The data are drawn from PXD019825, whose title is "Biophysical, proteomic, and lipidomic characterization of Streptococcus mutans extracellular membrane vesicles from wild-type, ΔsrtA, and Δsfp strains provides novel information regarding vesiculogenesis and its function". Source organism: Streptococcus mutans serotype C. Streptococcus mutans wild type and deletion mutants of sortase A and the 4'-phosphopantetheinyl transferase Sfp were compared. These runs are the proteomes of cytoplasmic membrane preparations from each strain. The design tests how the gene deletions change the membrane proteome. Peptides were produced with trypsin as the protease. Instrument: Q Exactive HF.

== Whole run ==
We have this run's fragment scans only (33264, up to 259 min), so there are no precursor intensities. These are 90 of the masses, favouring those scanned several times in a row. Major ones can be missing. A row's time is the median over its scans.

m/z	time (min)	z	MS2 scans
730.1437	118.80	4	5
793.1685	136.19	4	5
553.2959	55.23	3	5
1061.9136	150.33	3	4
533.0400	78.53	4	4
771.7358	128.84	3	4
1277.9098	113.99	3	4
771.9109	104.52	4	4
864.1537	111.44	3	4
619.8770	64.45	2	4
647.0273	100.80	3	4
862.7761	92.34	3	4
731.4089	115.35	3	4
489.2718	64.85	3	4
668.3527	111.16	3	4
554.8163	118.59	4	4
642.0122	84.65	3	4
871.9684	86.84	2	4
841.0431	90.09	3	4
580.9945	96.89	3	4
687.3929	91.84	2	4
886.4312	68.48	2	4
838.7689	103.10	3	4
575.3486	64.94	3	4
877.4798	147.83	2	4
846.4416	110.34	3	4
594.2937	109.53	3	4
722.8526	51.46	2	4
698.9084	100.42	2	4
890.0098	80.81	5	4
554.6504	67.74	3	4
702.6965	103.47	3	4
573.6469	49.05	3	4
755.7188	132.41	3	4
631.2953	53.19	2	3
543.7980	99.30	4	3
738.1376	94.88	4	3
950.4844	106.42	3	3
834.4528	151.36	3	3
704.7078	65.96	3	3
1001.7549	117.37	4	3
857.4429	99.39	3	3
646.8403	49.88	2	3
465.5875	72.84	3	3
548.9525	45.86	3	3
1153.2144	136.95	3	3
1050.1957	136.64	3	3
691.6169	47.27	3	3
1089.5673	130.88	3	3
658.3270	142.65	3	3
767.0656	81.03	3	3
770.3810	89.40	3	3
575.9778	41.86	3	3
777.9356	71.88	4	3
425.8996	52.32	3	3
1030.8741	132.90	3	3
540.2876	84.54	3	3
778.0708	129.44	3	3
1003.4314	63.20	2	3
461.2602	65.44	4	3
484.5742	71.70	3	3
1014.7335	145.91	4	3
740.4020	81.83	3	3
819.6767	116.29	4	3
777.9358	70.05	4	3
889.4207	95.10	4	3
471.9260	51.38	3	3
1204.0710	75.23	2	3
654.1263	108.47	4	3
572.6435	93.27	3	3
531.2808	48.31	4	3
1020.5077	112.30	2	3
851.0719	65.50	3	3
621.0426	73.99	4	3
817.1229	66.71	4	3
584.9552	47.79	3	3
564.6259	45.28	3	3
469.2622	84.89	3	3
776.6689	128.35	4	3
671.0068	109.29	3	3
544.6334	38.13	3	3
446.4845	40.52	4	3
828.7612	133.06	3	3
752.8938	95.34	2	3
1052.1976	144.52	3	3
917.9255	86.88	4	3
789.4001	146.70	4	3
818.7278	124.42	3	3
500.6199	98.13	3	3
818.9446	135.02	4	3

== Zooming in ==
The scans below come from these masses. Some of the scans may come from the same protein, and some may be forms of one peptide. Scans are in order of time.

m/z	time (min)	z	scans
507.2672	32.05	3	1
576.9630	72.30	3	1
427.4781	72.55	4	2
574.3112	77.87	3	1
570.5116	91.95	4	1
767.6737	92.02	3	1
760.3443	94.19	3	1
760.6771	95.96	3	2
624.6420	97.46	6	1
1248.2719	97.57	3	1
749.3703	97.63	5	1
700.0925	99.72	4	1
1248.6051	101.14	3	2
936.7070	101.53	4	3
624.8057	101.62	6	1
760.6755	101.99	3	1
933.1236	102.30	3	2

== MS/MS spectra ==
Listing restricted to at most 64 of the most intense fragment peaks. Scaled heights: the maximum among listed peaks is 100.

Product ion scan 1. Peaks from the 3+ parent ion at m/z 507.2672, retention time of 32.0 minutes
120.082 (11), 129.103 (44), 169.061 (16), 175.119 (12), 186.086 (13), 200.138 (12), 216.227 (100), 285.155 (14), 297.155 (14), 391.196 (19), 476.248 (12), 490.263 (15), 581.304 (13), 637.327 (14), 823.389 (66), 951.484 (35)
Peak labels:
y7: 823.389
y8: 951.484
y3: 391.196
b2-NH3: 169.061
y4: 490.263
internal-GVQ: 285.155
y5: 637.327
b2: 186.086
y10-NH3++: 581.304
y8++: 476.248
y1: 175.119
imm(F): 120.082
Suggested sequence: ANGVQVKGEFVTDR (confident)

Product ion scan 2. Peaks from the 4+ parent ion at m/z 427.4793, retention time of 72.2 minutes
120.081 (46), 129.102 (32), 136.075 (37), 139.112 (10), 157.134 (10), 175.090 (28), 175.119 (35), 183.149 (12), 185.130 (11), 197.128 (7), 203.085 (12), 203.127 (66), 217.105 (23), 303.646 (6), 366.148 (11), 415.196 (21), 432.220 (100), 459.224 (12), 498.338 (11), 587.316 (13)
Peak labels:
y3: 432.220
imm(F): 120.081
imm(Y): 136.075
y1: 175.119
a2: 175.090
y3-NH3: 415.196
internal-PVFD: 459.224
b2: 203.085
b3: 366.148
internal-PV: 197.128
Suggested sequence: MAYLKPVFDPIQER (probable)

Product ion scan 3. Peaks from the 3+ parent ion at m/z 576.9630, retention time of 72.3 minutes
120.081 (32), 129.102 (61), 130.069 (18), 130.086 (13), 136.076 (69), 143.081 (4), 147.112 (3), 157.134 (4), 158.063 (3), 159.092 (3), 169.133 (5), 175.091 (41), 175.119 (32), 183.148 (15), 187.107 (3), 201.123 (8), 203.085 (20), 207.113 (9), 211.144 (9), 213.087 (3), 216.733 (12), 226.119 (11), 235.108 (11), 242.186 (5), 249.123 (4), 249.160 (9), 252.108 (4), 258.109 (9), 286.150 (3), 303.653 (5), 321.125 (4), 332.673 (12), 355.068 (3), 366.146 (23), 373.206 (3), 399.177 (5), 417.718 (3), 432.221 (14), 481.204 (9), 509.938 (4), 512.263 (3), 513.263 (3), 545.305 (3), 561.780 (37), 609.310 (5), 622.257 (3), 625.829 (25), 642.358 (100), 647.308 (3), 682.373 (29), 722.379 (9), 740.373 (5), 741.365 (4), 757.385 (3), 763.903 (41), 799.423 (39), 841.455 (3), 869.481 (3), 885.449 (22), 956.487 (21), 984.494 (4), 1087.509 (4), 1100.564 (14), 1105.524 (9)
Compared with scan 2, the neutral mass is about 21.98 Da heavier. The peaks in common include that scan's b2, b3, y1 and y3.
Peak labels:
y5: 642.358
imm(Y): 136.076
a2: 175.091
y12++: 763.903
y13++: 799.423
y9++: 561.780
y1: 175.119
imm(F): 120.081
y11++: 682.373
y10++: 625.829
b3: 366.146
b2: 203.085
internal-PI-CO: 183.148
y3: 432.221
internal-AY: 235.108
y9-NH3: 1105.524
internal-PVFD[Cation:Na]: 481.204
internal-QE: 258.109
internal-AY-CO: 207.113
internal-PI: 211.144
internal-LK: 242.186
y4: 545.305
y2-H2O: 286.150
Suggested sequence: MAYLKPVFDPIQER with a sodium ion in place of a proton (+21.982 Da); the site is not settled (probable)

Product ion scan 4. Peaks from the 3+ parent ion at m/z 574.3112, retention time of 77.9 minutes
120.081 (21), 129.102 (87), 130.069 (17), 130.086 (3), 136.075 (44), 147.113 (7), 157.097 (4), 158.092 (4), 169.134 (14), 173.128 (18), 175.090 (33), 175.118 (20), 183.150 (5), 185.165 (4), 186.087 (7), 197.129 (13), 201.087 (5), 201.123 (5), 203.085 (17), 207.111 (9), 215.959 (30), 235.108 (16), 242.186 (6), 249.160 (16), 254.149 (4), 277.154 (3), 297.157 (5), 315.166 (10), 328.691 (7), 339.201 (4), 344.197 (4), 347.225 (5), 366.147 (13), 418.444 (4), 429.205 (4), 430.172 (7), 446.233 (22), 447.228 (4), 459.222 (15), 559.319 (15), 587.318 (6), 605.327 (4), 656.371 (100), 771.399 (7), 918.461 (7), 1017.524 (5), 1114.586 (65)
Relative to scan 2, this peptide measures about 14.02 Da heavier. The peaks in common include scan 2's b2, b3 and y1. Shifted by that mass: scan 2's y3 to 446.233.
Peak labels:
y5: 656.371
y9: 1114.586
imm(Y): 136.075
a2: 175.090
y3: 446.233
imm(F): 120.081
y1: 175.118
b2: 203.085
internal-YL-CO: 249.160
internal-AY: 235.108
internal-PVFD: 459.222
y4: 559.319
internal-PV-CO: 169.134
b3: 366.147
internal-PV: 197.129
internal-AY-CO: 207.111
y6: 771.399
y5++: 328.691
y7: 918.461
internal-LK: 242.186
y8: 1017.524
y3-NH3: 429.205
internal-PIQ: 339.201
internal-PVF: 344.197
y1-NH3: 158.092
internal-YL: 277.154
Suggested sequence: MAYLKPVFDPIQE[Methyl]R (probable)

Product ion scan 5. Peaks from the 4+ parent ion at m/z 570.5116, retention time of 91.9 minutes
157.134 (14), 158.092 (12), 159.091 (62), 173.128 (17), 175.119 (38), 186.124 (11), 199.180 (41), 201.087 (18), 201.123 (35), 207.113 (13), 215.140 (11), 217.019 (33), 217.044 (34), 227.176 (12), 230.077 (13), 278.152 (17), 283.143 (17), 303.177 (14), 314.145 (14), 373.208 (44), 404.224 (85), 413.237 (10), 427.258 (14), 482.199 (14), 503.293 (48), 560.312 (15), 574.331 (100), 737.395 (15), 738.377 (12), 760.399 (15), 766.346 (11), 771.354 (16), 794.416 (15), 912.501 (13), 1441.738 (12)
Peak labels:
y6: 574.331
y4: 404.224
imm(W): 159.091
y5: 503.293
y1: 175.119
internal-VT: 201.123
internal-VT-CO: 173.128
y8: 794.416
y7: 737.395
b5-NH3: 482.199
y3: 303.177
b3: 314.145
internal-DN: 230.077
a2: 158.092
Suggested sequence: NAQGQWFYFDNNGYAVTGAR (probable)

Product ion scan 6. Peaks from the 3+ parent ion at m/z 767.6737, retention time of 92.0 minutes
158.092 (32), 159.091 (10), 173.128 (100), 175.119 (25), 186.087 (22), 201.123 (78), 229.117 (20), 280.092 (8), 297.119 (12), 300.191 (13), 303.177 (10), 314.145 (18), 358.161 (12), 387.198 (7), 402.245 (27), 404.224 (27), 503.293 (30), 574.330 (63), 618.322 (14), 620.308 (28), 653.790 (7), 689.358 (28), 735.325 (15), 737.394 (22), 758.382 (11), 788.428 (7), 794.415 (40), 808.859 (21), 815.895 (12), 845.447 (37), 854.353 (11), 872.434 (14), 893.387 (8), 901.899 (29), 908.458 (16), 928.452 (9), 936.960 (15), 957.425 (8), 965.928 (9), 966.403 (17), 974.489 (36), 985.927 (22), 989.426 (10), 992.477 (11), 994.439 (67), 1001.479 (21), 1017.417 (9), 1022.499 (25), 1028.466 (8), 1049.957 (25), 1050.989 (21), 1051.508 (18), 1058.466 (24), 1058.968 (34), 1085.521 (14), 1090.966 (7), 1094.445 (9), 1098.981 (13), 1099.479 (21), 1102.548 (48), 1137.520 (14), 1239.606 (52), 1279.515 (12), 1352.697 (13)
Relative to scan 5, this peptide measures about 21.98 Da heavier. Recurring here: scan 5's b3, y1, y3, y4, y5, y6, y7 and y8.
Peak labels:
internal-VT-CO: 173.128
internal-VT: 201.123
y17++: 994.439
y6: 574.330
y8: 794.415
y18++ iso1: 1058.968
a2: 158.092
y5: 503.293
y15++: 901.899
y4: 404.224
y1: 175.119
y18-NH3++: 1049.957
y10: 1022.499
y18++: 1058.466
y7: 737.394
b2: 186.087
y17-NH3++: 985.927
y14++: 808.859
b3: 314.145
y9: 908.458
y13++: 735.325
b3-NH3: 297.119
b10: 1279.515
imm(W): 159.091
y3: 303.177
y16++: 965.928
y15-NH3++: 893.387
y4-NH3: 387.198
y12++: 653.790
Suggested sequence: NAQGQWFYFDNNGYAVTGAR plus a sodium ion in place of a proton (+21.982 Da), site not determined (probable)

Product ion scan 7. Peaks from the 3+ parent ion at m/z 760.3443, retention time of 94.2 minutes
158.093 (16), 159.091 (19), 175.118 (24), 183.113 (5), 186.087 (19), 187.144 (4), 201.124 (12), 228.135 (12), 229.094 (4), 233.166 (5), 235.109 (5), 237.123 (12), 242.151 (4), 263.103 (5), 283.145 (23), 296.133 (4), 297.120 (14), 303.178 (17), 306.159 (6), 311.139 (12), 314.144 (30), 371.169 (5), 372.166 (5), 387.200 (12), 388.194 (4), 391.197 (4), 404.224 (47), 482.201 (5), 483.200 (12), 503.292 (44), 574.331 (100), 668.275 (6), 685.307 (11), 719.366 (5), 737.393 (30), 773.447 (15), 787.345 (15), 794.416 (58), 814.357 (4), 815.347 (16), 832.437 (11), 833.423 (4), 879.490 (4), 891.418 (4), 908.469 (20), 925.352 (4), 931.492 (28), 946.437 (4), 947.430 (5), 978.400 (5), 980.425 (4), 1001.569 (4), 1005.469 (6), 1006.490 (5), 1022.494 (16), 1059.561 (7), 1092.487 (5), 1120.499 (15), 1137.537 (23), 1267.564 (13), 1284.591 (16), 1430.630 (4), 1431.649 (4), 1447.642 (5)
The same neutral mass as scan 5, in a different charge state, but 2 min later. The peaks in common include that scan's b3, y1, y3, y4, y5, y6, y7 and y8.
Peak labels:
y6: 574.331
y8: 794.416
y4: 404.224
y5: 503.292
y7: 737.393
b3: 314.144
y1: 175.118
y11: 1137.537
internal-FY-CO: 283.145
y9: 908.469
imm(W): 159.091
b2: 186.087
y3: 303.178
a2: 158.093
b7-NH3: 815.347
y10: 1022.494
y12: 1284.591
y11-NH3: 1120.499
b3-NH3: 297.120
y12-NH3: 1267.564
internal-VT: 201.124
internal-FY: 311.139
y4-NH3: 387.200
b6: 685.307
b6-NH3: 668.275
y10-NH3: 1005.469
b5-NH3: 482.201
internal-YA: 235.109
b8-NH3: 978.400
y13: 1447.642
b4: 371.169
internal-GQW: 372.166
internal-FD: 263.103
internal-VT-H2O: 183.113
internal-NN: 229.094
y9-NH3: 891.418
b3-H2O: 296.133
y16-NH3++: 946.437
b7-H2O: 814.357
internal-GYAV: 391.197
y13-NH3: 1430.630
Suggested sequence: NAQGQWFYFDNNGYAVTGAR (confident)

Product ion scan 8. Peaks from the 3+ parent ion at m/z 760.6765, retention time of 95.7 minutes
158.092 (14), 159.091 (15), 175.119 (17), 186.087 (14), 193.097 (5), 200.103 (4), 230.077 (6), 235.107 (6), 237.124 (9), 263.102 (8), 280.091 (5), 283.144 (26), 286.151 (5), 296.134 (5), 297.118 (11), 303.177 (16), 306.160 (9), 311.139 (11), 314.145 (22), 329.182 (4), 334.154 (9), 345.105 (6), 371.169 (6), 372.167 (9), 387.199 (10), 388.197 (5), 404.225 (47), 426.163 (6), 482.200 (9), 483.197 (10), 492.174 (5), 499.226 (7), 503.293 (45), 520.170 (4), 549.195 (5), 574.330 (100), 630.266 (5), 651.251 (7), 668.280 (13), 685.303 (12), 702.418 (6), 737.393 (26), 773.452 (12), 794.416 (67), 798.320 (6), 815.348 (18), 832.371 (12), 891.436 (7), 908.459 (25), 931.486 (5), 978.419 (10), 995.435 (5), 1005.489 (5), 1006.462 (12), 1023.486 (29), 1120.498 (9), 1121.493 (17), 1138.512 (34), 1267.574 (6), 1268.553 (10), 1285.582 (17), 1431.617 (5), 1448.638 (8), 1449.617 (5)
Against scan 5, the neutral mass is about 0.99 Da heavier. Recurring here: scan 5's b3, y1, y3, y4, y5, y6, y7 and y8.
Peak labels:
y6: 574.330
y8: 794.416
y4: 404.225
y5: 503.293
y11: 1138.512
y10: 1023.486
y7: 737.393
internal-FY-CO: 283.144
y9: 908.459
b3: 314.145
b7-NH3: 815.348
y1: 175.119
y12: 1285.582
y11-NH3: 1121.493
y3: 303.177
imm(W): 159.091
b2: 186.087
a2: 158.092
b6-NH3: 668.280
b6: 685.303
b7: 832.371
y10-NH3: 1006.462
b3-NH3: 297.118
internal-FY: 311.139
y12-NH3: 1268.553
b8-NH3: 978.419
y4-NH3: 387.199
internal-WF: 334.154
b5-NH3: 482.200
internal-WF-CO: 306.160
internal-GQW: 372.167
y11-H2O: 1120.498
y13: 1448.638
internal-FD: 263.102
b5: 499.226
y9-NH3: 891.436
internal-DN[Deamidated]N: 345.105
y12-H2O: 1267.574
internal-N[Deamidated]N: 230.077
internal-YFD: 426.163
internal-YA: 235.107
b4: 371.169
a3: 286.151
b8: 995.435
y13-NH3: 1431.617
b3-H2O: 296.134
internal-FDN[Deamidated]N: 492.174
internal-AVTG: 329.182
internal-AQ: 200.103
Suggested sequence: NAQGQWFYFDN[Deamidated]NGYAVTGAR (probable) / NAQGQWFYFDNN[Deamidated]GYAVTGAR (unlikely)

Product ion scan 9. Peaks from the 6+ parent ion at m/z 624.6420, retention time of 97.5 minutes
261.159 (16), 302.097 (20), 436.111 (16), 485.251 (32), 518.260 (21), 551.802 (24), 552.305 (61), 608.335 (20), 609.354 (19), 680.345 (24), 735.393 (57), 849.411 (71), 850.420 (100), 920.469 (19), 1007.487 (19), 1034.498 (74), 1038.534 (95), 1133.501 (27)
Peak labels:
y5: 735.393
y3: 485.251
y11-NH3++: 680.345
internal-GED: 302.097
y7: 920.469
b2: 261.159
Suggested sequence: FIENEEGKWLYLGEDGAAVTGSQTINGQHLYFR (possible)

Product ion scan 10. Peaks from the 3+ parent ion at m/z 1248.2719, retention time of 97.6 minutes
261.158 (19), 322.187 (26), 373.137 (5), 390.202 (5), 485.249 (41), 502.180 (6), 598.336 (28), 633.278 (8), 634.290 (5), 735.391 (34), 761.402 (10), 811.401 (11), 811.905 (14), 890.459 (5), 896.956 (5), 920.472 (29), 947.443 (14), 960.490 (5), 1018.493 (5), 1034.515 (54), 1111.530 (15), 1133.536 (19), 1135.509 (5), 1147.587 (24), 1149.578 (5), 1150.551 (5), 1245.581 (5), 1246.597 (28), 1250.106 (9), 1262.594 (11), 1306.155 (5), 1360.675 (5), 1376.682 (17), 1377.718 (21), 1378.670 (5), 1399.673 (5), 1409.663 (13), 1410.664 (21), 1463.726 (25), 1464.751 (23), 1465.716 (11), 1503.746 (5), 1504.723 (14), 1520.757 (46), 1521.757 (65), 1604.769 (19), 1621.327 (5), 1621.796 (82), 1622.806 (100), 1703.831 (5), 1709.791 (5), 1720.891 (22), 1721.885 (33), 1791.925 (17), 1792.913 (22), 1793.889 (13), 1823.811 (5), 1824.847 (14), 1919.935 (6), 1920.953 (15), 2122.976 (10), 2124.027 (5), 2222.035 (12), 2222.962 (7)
Peak labels:
y14 iso1: 1622.806
y14: 1621.796
y13 iso1: 1521.757
y8: 1034.515
y13: 1520.757
y3: 485.249
y5: 735.391
y15 iso1: 1721.885
y7: 920.472
y4: 598.336
b10: 1246.597
y2: 322.187
y12: 1463.726
y9: 1147.587
y16 iso1: 1792.913
y15: 1720.891
b11 iso1: 1410.664
b9: 1133.536
y14-NH3: 1604.769
b2: 261.158
y11: 1376.682
y16: 1791.925
b8: 947.443
b28++: 1504.723
y14++ iso1: 811.905
b11: 1409.663
y14++: 811.401
b5: 633.278
y18: 1919.935
internal-ENEE: 502.180
b3: 390.202
y18++: 960.490
y13-NH3: 1503.746
y15-NH3: 1703.831
internal-ENE: 373.137
Suggested sequence: FIENEEGKWLYLGEDGAAVTGSQTINGQHLYFR (confident)

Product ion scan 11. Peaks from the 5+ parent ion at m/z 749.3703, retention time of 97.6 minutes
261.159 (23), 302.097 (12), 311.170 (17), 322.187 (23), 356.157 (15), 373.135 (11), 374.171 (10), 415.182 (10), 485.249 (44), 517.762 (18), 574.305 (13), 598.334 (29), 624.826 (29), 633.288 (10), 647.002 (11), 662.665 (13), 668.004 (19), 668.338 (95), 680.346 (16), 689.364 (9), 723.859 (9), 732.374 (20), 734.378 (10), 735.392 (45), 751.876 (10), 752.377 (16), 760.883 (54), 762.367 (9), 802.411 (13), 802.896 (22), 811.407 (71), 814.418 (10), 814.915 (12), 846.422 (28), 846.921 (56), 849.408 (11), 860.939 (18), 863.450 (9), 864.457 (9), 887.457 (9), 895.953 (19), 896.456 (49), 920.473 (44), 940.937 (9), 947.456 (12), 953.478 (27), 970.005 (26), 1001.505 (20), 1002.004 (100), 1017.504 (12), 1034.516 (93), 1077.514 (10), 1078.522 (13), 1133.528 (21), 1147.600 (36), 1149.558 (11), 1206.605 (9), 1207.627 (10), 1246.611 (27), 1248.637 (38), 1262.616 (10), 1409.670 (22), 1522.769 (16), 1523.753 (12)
Same neutral mass as scan 10, at another charge and at about the same time. Recurring here: scan 10's y2, y3, y4, y5, y7, y8, y9 and y14++.
Peak labels:
y8: 1034.516
y14++: 811.407
y13++: 760.883
y16++: 896.456
y5: 735.392
y3: 485.249
y7: 920.473
y10: 1248.637
y9: 1147.600
y4: 598.334
y10++: 624.826
y6-NH3: 846.422
b10: 1246.611
b2: 261.159
y2: 322.187
y14-NH3++: 802.896
b11: 1409.670
b9: 1133.528
y12++: 732.374
y15++: 860.939
y8++: 517.762
b12: 1522.769
y13-NH3++: 752.377
y11-NH3++: 680.346
y9++: 574.305
internal-GED: 302.097
b8: 947.456
internal-ENE: 373.135
b5: 633.288
y13-H2O++: 751.876
internal-LGED: 415.182
y6 iso1: 864.457
y16-H2O++: 887.457
y6: 863.450
b16++: 940.937
y12-NH3++: 723.859
Suggested sequence: FIENEEGKWLYLGEDGAAVTGSQTINGQHLYFR (confident)

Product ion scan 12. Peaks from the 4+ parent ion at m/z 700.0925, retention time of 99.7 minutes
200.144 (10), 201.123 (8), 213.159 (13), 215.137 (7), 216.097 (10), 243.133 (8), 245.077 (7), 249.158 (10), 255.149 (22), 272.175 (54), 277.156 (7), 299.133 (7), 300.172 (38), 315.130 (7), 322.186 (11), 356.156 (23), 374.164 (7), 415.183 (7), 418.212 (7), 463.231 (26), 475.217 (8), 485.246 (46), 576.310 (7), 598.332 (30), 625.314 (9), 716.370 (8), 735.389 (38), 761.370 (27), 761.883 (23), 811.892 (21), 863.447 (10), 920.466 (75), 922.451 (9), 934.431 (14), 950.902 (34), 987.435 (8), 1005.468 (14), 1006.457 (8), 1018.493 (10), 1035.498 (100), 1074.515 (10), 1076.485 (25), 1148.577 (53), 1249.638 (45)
Against scan 10, this peptide measures about 945.45 Da lighter. Recurring here: scan 10's y2, y3, y4, y5 and y7.
Peak labels:
y8: 1035.498
y7: 920.466
a2: 272.175
y9: 1148.577
y3: 485.246
y10: 1249.638
b2: 300.172
y5: 735.389
y4: 598.332
y13++: 761.370
b3: 463.231
b10: 1076.485
y14++: 811.892
b9: 1005.468
b8: 934.431
y2: 322.186
y19++: 1018.493
y20-NH3++: 1074.515
y6: 863.447
internal-SQ: 216.097
y10++: 625.314
b9-H2O: 987.435
y3++: 243.133
internal-VT: 201.123
internal-LGED: 415.183
b4: 576.310
internal-TGSQ: 374.164
internal-DGAA: 315.130
internal-TI: 215.137
internal-ED: 245.077
Suggested sequence: WLYLGEDGAAVTGSQTIN[Deamidated]GQHLYFR (confident)

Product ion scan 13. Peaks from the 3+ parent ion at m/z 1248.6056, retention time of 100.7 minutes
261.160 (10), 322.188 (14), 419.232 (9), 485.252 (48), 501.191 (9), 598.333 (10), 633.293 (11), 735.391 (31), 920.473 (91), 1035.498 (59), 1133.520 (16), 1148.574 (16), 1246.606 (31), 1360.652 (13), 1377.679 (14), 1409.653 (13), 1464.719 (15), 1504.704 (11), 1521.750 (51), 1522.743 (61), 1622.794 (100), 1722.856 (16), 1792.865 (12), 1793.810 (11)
Compared with scan 11, the neutral mass is about 0.98 Da heavier. The peaks in common include that scan's b10, b11, b12, y2, y3, y4, y5 and y7. Shifted by that mass: scan 11's y8 to 1035.498, y9 to 1148.574.
Peak labels:
y14: 1622.794
y7: 920.473
b12: 1522.743
y8: 1035.498
y13: 1521.750
y3: 485.252
y5: 735.391
b10: 1246.606
y9: 1148.574
b9: 1133.520
y12: 1464.719
y2: 322.188
y11: 1377.679
y11-NH3: 1360.652
b11: 1409.653
y16: 1792.865
b5: 633.293
y13-NH3: 1504.704
y4: 598.333
b2: 261.160
Suggested sequence: FIENEEGKWLYLGEDGAAVTGSQTIN[Deamidated]GQHLYFR (confident)

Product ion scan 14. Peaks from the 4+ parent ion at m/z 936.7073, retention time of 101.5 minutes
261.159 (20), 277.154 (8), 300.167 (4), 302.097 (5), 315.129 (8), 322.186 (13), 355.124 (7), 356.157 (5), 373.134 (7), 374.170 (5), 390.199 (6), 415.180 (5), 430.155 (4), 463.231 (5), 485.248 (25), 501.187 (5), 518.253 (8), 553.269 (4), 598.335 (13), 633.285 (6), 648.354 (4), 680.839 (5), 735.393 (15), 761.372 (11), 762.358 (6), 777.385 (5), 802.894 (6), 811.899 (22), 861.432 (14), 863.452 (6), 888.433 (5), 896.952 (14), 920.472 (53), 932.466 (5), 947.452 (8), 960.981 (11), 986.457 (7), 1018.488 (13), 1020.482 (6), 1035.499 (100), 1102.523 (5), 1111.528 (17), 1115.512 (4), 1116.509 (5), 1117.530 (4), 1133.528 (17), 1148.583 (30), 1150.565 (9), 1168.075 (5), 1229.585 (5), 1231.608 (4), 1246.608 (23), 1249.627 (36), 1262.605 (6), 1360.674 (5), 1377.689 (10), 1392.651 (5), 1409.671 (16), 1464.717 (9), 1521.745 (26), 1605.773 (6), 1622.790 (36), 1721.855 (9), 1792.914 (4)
Same neutral mass as scan 13, at another charge. The peaks in common include that scan's y5, y7, y8, y9, y11, y12, y13 and y14.
Peak labels:
y8: 1035.499
y7: 920.472
y14: 1622.790
y10: 1249.627
y9: 1148.583
y13: 1521.745
y3: 485.248
b10: 1246.608
y14++: 811.899
b2: 261.159
b9: 1133.528
y21++: 1111.528
b11: 1409.671
y5: 735.393
y15++: 861.432
y16++: 896.952
y19++: 1018.488
y4: 598.335
y2: 322.186
y13++: 761.372
y18++: 960.981
y11: 1377.689
y12: 1464.717
y15: 1721.855
b8: 947.452
internal-DGAA: 315.129
y8++: 518.253
internal-LY: 277.154
internal-ENE: 373.134
internal-ENE-H2O: 355.124
y14-H2O++: 802.894
b5: 633.285
y6: 863.452
b3: 390.199
y14-NH3: 1605.773
b9-H2O iso1: 1116.509
y11-NH3: 1360.674
y16-NH3++: 888.433
internal-LGED: 415.180
b11-NH3: 1392.651
y22++: 1168.075
b10-NH3: 1229.585
y17++: 932.466
y11-NH3++: 680.839
y21-H2O++: 1102.523
internal-GED: 302.097
internal-WLY: 463.231
internal-NEEG: 430.155
b9-H2O: 1115.512
y10-H2O: 1231.608
Suggested sequence: FIENEEGKWLYLGEDGAAVTGSQTIN[Deamidated]GQHLYFR (confident)

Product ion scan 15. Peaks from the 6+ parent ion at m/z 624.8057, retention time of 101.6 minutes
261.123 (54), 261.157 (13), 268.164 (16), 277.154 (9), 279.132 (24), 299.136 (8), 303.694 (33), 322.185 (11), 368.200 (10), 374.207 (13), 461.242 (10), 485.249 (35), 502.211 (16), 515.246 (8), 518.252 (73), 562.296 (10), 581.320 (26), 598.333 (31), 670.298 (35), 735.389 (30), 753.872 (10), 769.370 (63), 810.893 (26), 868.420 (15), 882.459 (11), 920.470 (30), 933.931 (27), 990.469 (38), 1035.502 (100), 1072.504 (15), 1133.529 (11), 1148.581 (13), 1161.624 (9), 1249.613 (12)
The same neutral mass as scan 13, at another charge. Recurring here: that scan's b9, y2, y3, y4, y5, y7, y8 and y9.
Peak labels:
y8: 1035.502
y8++: 518.252
y3: 485.249
y4: 598.333
y7: 920.470
y5: 735.389
b2: 261.157
y9: 1148.581
y10: 1249.613
b9: 1133.529
y2: 322.185
y5++: 368.200
internal-LY: 277.154
Suggested sequence: FIENEEGKWLYLGEDGAAVTGSQTIN[Deamidated]GQHLYFR (probable)

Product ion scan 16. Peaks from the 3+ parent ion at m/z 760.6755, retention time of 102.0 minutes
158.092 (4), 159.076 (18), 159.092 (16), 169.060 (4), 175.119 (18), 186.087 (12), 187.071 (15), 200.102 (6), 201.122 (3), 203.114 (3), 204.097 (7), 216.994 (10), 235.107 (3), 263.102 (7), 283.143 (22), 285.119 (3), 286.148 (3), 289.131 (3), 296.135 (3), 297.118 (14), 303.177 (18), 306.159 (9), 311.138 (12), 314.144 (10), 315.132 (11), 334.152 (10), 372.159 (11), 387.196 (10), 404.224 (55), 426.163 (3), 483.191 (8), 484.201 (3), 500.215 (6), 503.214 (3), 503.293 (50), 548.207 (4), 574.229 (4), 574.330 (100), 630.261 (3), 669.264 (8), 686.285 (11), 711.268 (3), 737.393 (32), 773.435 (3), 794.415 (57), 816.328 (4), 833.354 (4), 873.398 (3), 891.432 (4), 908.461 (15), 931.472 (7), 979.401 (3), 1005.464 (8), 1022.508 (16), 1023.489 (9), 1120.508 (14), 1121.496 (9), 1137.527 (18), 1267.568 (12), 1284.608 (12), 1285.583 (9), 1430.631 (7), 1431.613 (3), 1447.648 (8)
Same precursor as scan 8, but 6 min later. A modification may sit on another residue here, which would move the fragments between the two sites. The peaks in common include scan 8's y1, y3, y4, y5, y6, y7, y8 and y9.
Peak labels:
y6: 574.330
y8: 794.415
y4: 404.224
y5: 503.293
y7: 737.393
internal-FY-CO: 283.143
internal-TG: 159.076
y11: 1137.527
y1: 175.119
y3: 303.177
y10: 1022.508
imm(W): 159.092
internal-GQ[Deamidated]: 187.071
y9: 908.461
b3-NH3: 297.118
y11-NH3: 1120.508
y12-NH3: 1267.568
y12: 1284.608
b2: 186.087
internal-FY: 311.138
internal-QGQ[Deamidated]: 315.132
b6: 686.285
internal-WF: 334.152
b3: 314.144
y4-NH3: 387.196
internal-WF-CO: 306.159
y13: 1447.648
y10-NH3: 1005.464
b6-NH3: 669.264
internal-FD: 263.102
y13-NH3: 1430.631
b5: 500.215
internal-AQ: 200.102
b2-NH3: 169.060
b7: 833.354
a2: 158.092
y9-NH3: 891.432
b7-NH3: 816.328
a3: 286.148
b8-NH3: 979.401
internal-YFD: 426.163
internal-YA: 235.107
b3-H2O: 296.135
internal-VT: 201.122
Suggested sequence: NAQGQ[Deamidated]WFYFDNNGYAVTGAR (probable) / NAQ[Deamidated]GQWFYFDNNGYAVTGAR (unlikely)

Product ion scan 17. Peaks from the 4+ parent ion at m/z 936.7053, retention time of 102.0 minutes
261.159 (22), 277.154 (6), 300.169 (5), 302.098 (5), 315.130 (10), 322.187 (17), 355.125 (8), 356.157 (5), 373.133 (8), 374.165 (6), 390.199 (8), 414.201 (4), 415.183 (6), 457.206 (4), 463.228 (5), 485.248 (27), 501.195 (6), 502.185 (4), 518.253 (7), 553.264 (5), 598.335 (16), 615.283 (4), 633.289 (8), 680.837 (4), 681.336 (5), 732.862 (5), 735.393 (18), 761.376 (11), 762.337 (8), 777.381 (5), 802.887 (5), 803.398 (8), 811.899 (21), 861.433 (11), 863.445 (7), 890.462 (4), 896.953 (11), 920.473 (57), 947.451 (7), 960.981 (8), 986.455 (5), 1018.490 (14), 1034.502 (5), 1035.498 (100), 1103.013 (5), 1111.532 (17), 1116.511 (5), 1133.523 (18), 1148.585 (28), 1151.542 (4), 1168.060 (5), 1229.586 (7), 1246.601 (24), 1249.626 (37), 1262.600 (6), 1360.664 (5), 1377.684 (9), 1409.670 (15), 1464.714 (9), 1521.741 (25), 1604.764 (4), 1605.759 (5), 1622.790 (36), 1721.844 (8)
Same neutral mass as scan 15, at another charge and at about the same time. Recurring here: that scan's y3, y4, y5, y7, y8, y8++, y9 and y10.
Peak labels:
y8: 1035.498
y7: 920.473
y10: 1249.626
y14: 1622.790
y9: 1148.585
y3: 485.248
y13: 1521.741
b10: 1246.601
b2: 261.159
y14++: 811.899
b9: 1133.523
y5: 735.393
y2: 322.187
y21++: 1111.532
y4: 598.335
b11: 1409.670
y19++: 1018.490
y16++: 896.953
y15++: 861.433
y13++: 761.376
internal-DGAA: 315.130
y11: 1377.684
y12: 1464.714
internal-ENE: 373.133
y18++: 960.981
b5: 633.289
y15: 1721.844
b6: 762.337
b3: 390.199
internal-ENE-H2O: 355.125
b8: 947.451
y8++: 518.253
b10-NH3: 1229.586
y6: 863.445
internal-LY: 277.154
internal-LGED: 415.183
internal-TGSQ: 374.165
y14-NH3: 1605.759
internal-WL: 300.169
y12++: 732.862
internal-GED: 302.098
b20-H2O++: 1103.013
y11-NH3: 1360.664
y14-H2O++: 802.887
y22++: 1168.060
y11-NH3++ iso1: 681.336
b9-NH3: 1116.511
y14-H2O: 1604.764
internal-IN[Deamidated]GQ: 414.201
b5-H2O: 615.283
y11-NH3++: 680.837
Suggested sequence: FIENEEGKWLYLGEDGAAVTGSQTIN[Deamidated]GQHLYFR (confident)

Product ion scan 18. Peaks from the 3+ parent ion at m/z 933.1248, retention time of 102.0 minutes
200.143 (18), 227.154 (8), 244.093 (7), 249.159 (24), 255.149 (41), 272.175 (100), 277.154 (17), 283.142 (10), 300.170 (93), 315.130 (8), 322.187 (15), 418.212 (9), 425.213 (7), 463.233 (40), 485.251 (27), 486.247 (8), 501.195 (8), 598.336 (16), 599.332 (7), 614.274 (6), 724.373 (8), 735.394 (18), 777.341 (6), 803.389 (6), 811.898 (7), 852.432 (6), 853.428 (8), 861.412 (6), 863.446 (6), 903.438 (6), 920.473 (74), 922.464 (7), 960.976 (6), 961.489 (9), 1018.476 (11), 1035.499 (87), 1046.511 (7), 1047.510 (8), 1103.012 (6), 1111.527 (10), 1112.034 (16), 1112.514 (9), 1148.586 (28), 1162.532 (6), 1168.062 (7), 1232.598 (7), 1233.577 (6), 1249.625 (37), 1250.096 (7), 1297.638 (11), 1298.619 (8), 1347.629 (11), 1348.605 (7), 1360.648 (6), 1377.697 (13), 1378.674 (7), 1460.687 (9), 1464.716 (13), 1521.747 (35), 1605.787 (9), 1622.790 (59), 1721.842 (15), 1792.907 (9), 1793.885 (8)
Same neutral mass as scan 12, in a different charge state, but 2 min later. Shared peaks include scan 12's y4, y5, y6, y7, y8, y9, y10 and y14++.
Peak labels:
a2: 272.175
b2: 300.170
y8: 1035.499
y7: 920.473
y14: 1622.790
b3: 463.233
y10: 1249.625
y13: 1521.747
y9: 1148.586
y3: 485.251
internal-LY-CO: 249.159
y5: 735.394
internal-LY: 277.154
y21++ iso1: 1112.034
y4: 598.336
y2: 322.187
y15: 1721.842
y11: 1377.697
y12: 1464.716
y24-NH3++: 1297.638
y21++: 1111.527
y16: 1792.907
y14-NH3: 1605.787
internal-DGAA: 315.130
y10-NH3: 1232.598
y14++: 811.898
internal-DGA: 244.093
y22++: 1168.062
y6: 863.446
y18++: 960.976
y7-NH3: 903.438
y21-NH3++: 1103.012
y11-NH3: 1360.648
y14-NH3++: 803.389
y15-H2O++: 852.432
Suggested sequence: WLYLGEDGAAVTGSQTIN[Deamidated]GQHLYFR (confident)

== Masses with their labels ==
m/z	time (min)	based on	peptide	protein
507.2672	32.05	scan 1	ANGVQVKGEFVTDR	gtfB
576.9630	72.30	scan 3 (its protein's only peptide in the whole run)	MAYLKPVFDPIQER + a sodium ion in place of a proton (+21.982 Da) (site open)	yidC2 (rests on one peptide)
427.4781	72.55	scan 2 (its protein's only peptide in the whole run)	MAYLKPVFDPIQER	yidC2 (rests on one peptide)
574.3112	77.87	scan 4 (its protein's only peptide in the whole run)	MAYLKPVFDPIQE[Methyl]R	yidC2 (rests on one peptide)
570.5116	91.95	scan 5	NAQGQWFYFDNNGYAVTGAR	gtfB
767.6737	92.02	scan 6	NAQGQWFYFDNNGYAVTGAR + a sodium ion in place of a proton (+21.982 Da) (site open)	gtfB
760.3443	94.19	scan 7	NAQGQWFYFDNNGYAVTGAR	gtfB
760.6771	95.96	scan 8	NAQGQWFYFDN[Deamidated]NGYAVTGAR (site uncertain)	gtfB
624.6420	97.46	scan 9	FIENEEGKWLYLGEDGAAVTGSQTINGQHLYFR (uncertain)	gtfB, if the peptide is right
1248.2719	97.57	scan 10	FIENEEGKWLYLGEDGAAVTGSQTINGQHLYFR	gtfB
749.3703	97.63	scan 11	FIENEEGKWLYLGEDGAAVTGSQTINGQHLYFR	gtfB
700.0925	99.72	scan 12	WLYLGEDGAAVTGSQTIN[Deamidated]GQHLYFR	gtfB
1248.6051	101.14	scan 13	FIENEEGKWLYLGEDGAAVTGSQTIN[Deamidated]GQHLYFR	gtfB
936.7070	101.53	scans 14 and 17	FIENEEGKWLYLGEDGAAVTGSQTIN[Deamidated]GQHLYFR	gtfB
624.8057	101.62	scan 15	FIENEEGKWLYLGEDGAAVTGSQTIN[Deamidated]GQHLYFR	gtfB
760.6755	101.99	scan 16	NAQGQ[Deamidated]WFYFDNNGYAVTGAR (site uncertain)	gtfB
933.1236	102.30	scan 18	WLYLGEDGAAVTGSQTIN[Deamidated]GQHLYFR	gtfB

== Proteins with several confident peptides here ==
- Scans 1, 5, 6, 7, 8, 10, 11, 12, 13, 14, 15, 16, 17 and 18: 4 peptides of Glucosyltransferase-I (gtfB, P08987). These scans cover residues 1217-1263 and 1285-1304 of its 1476 residues. Scan 9 may belong here too.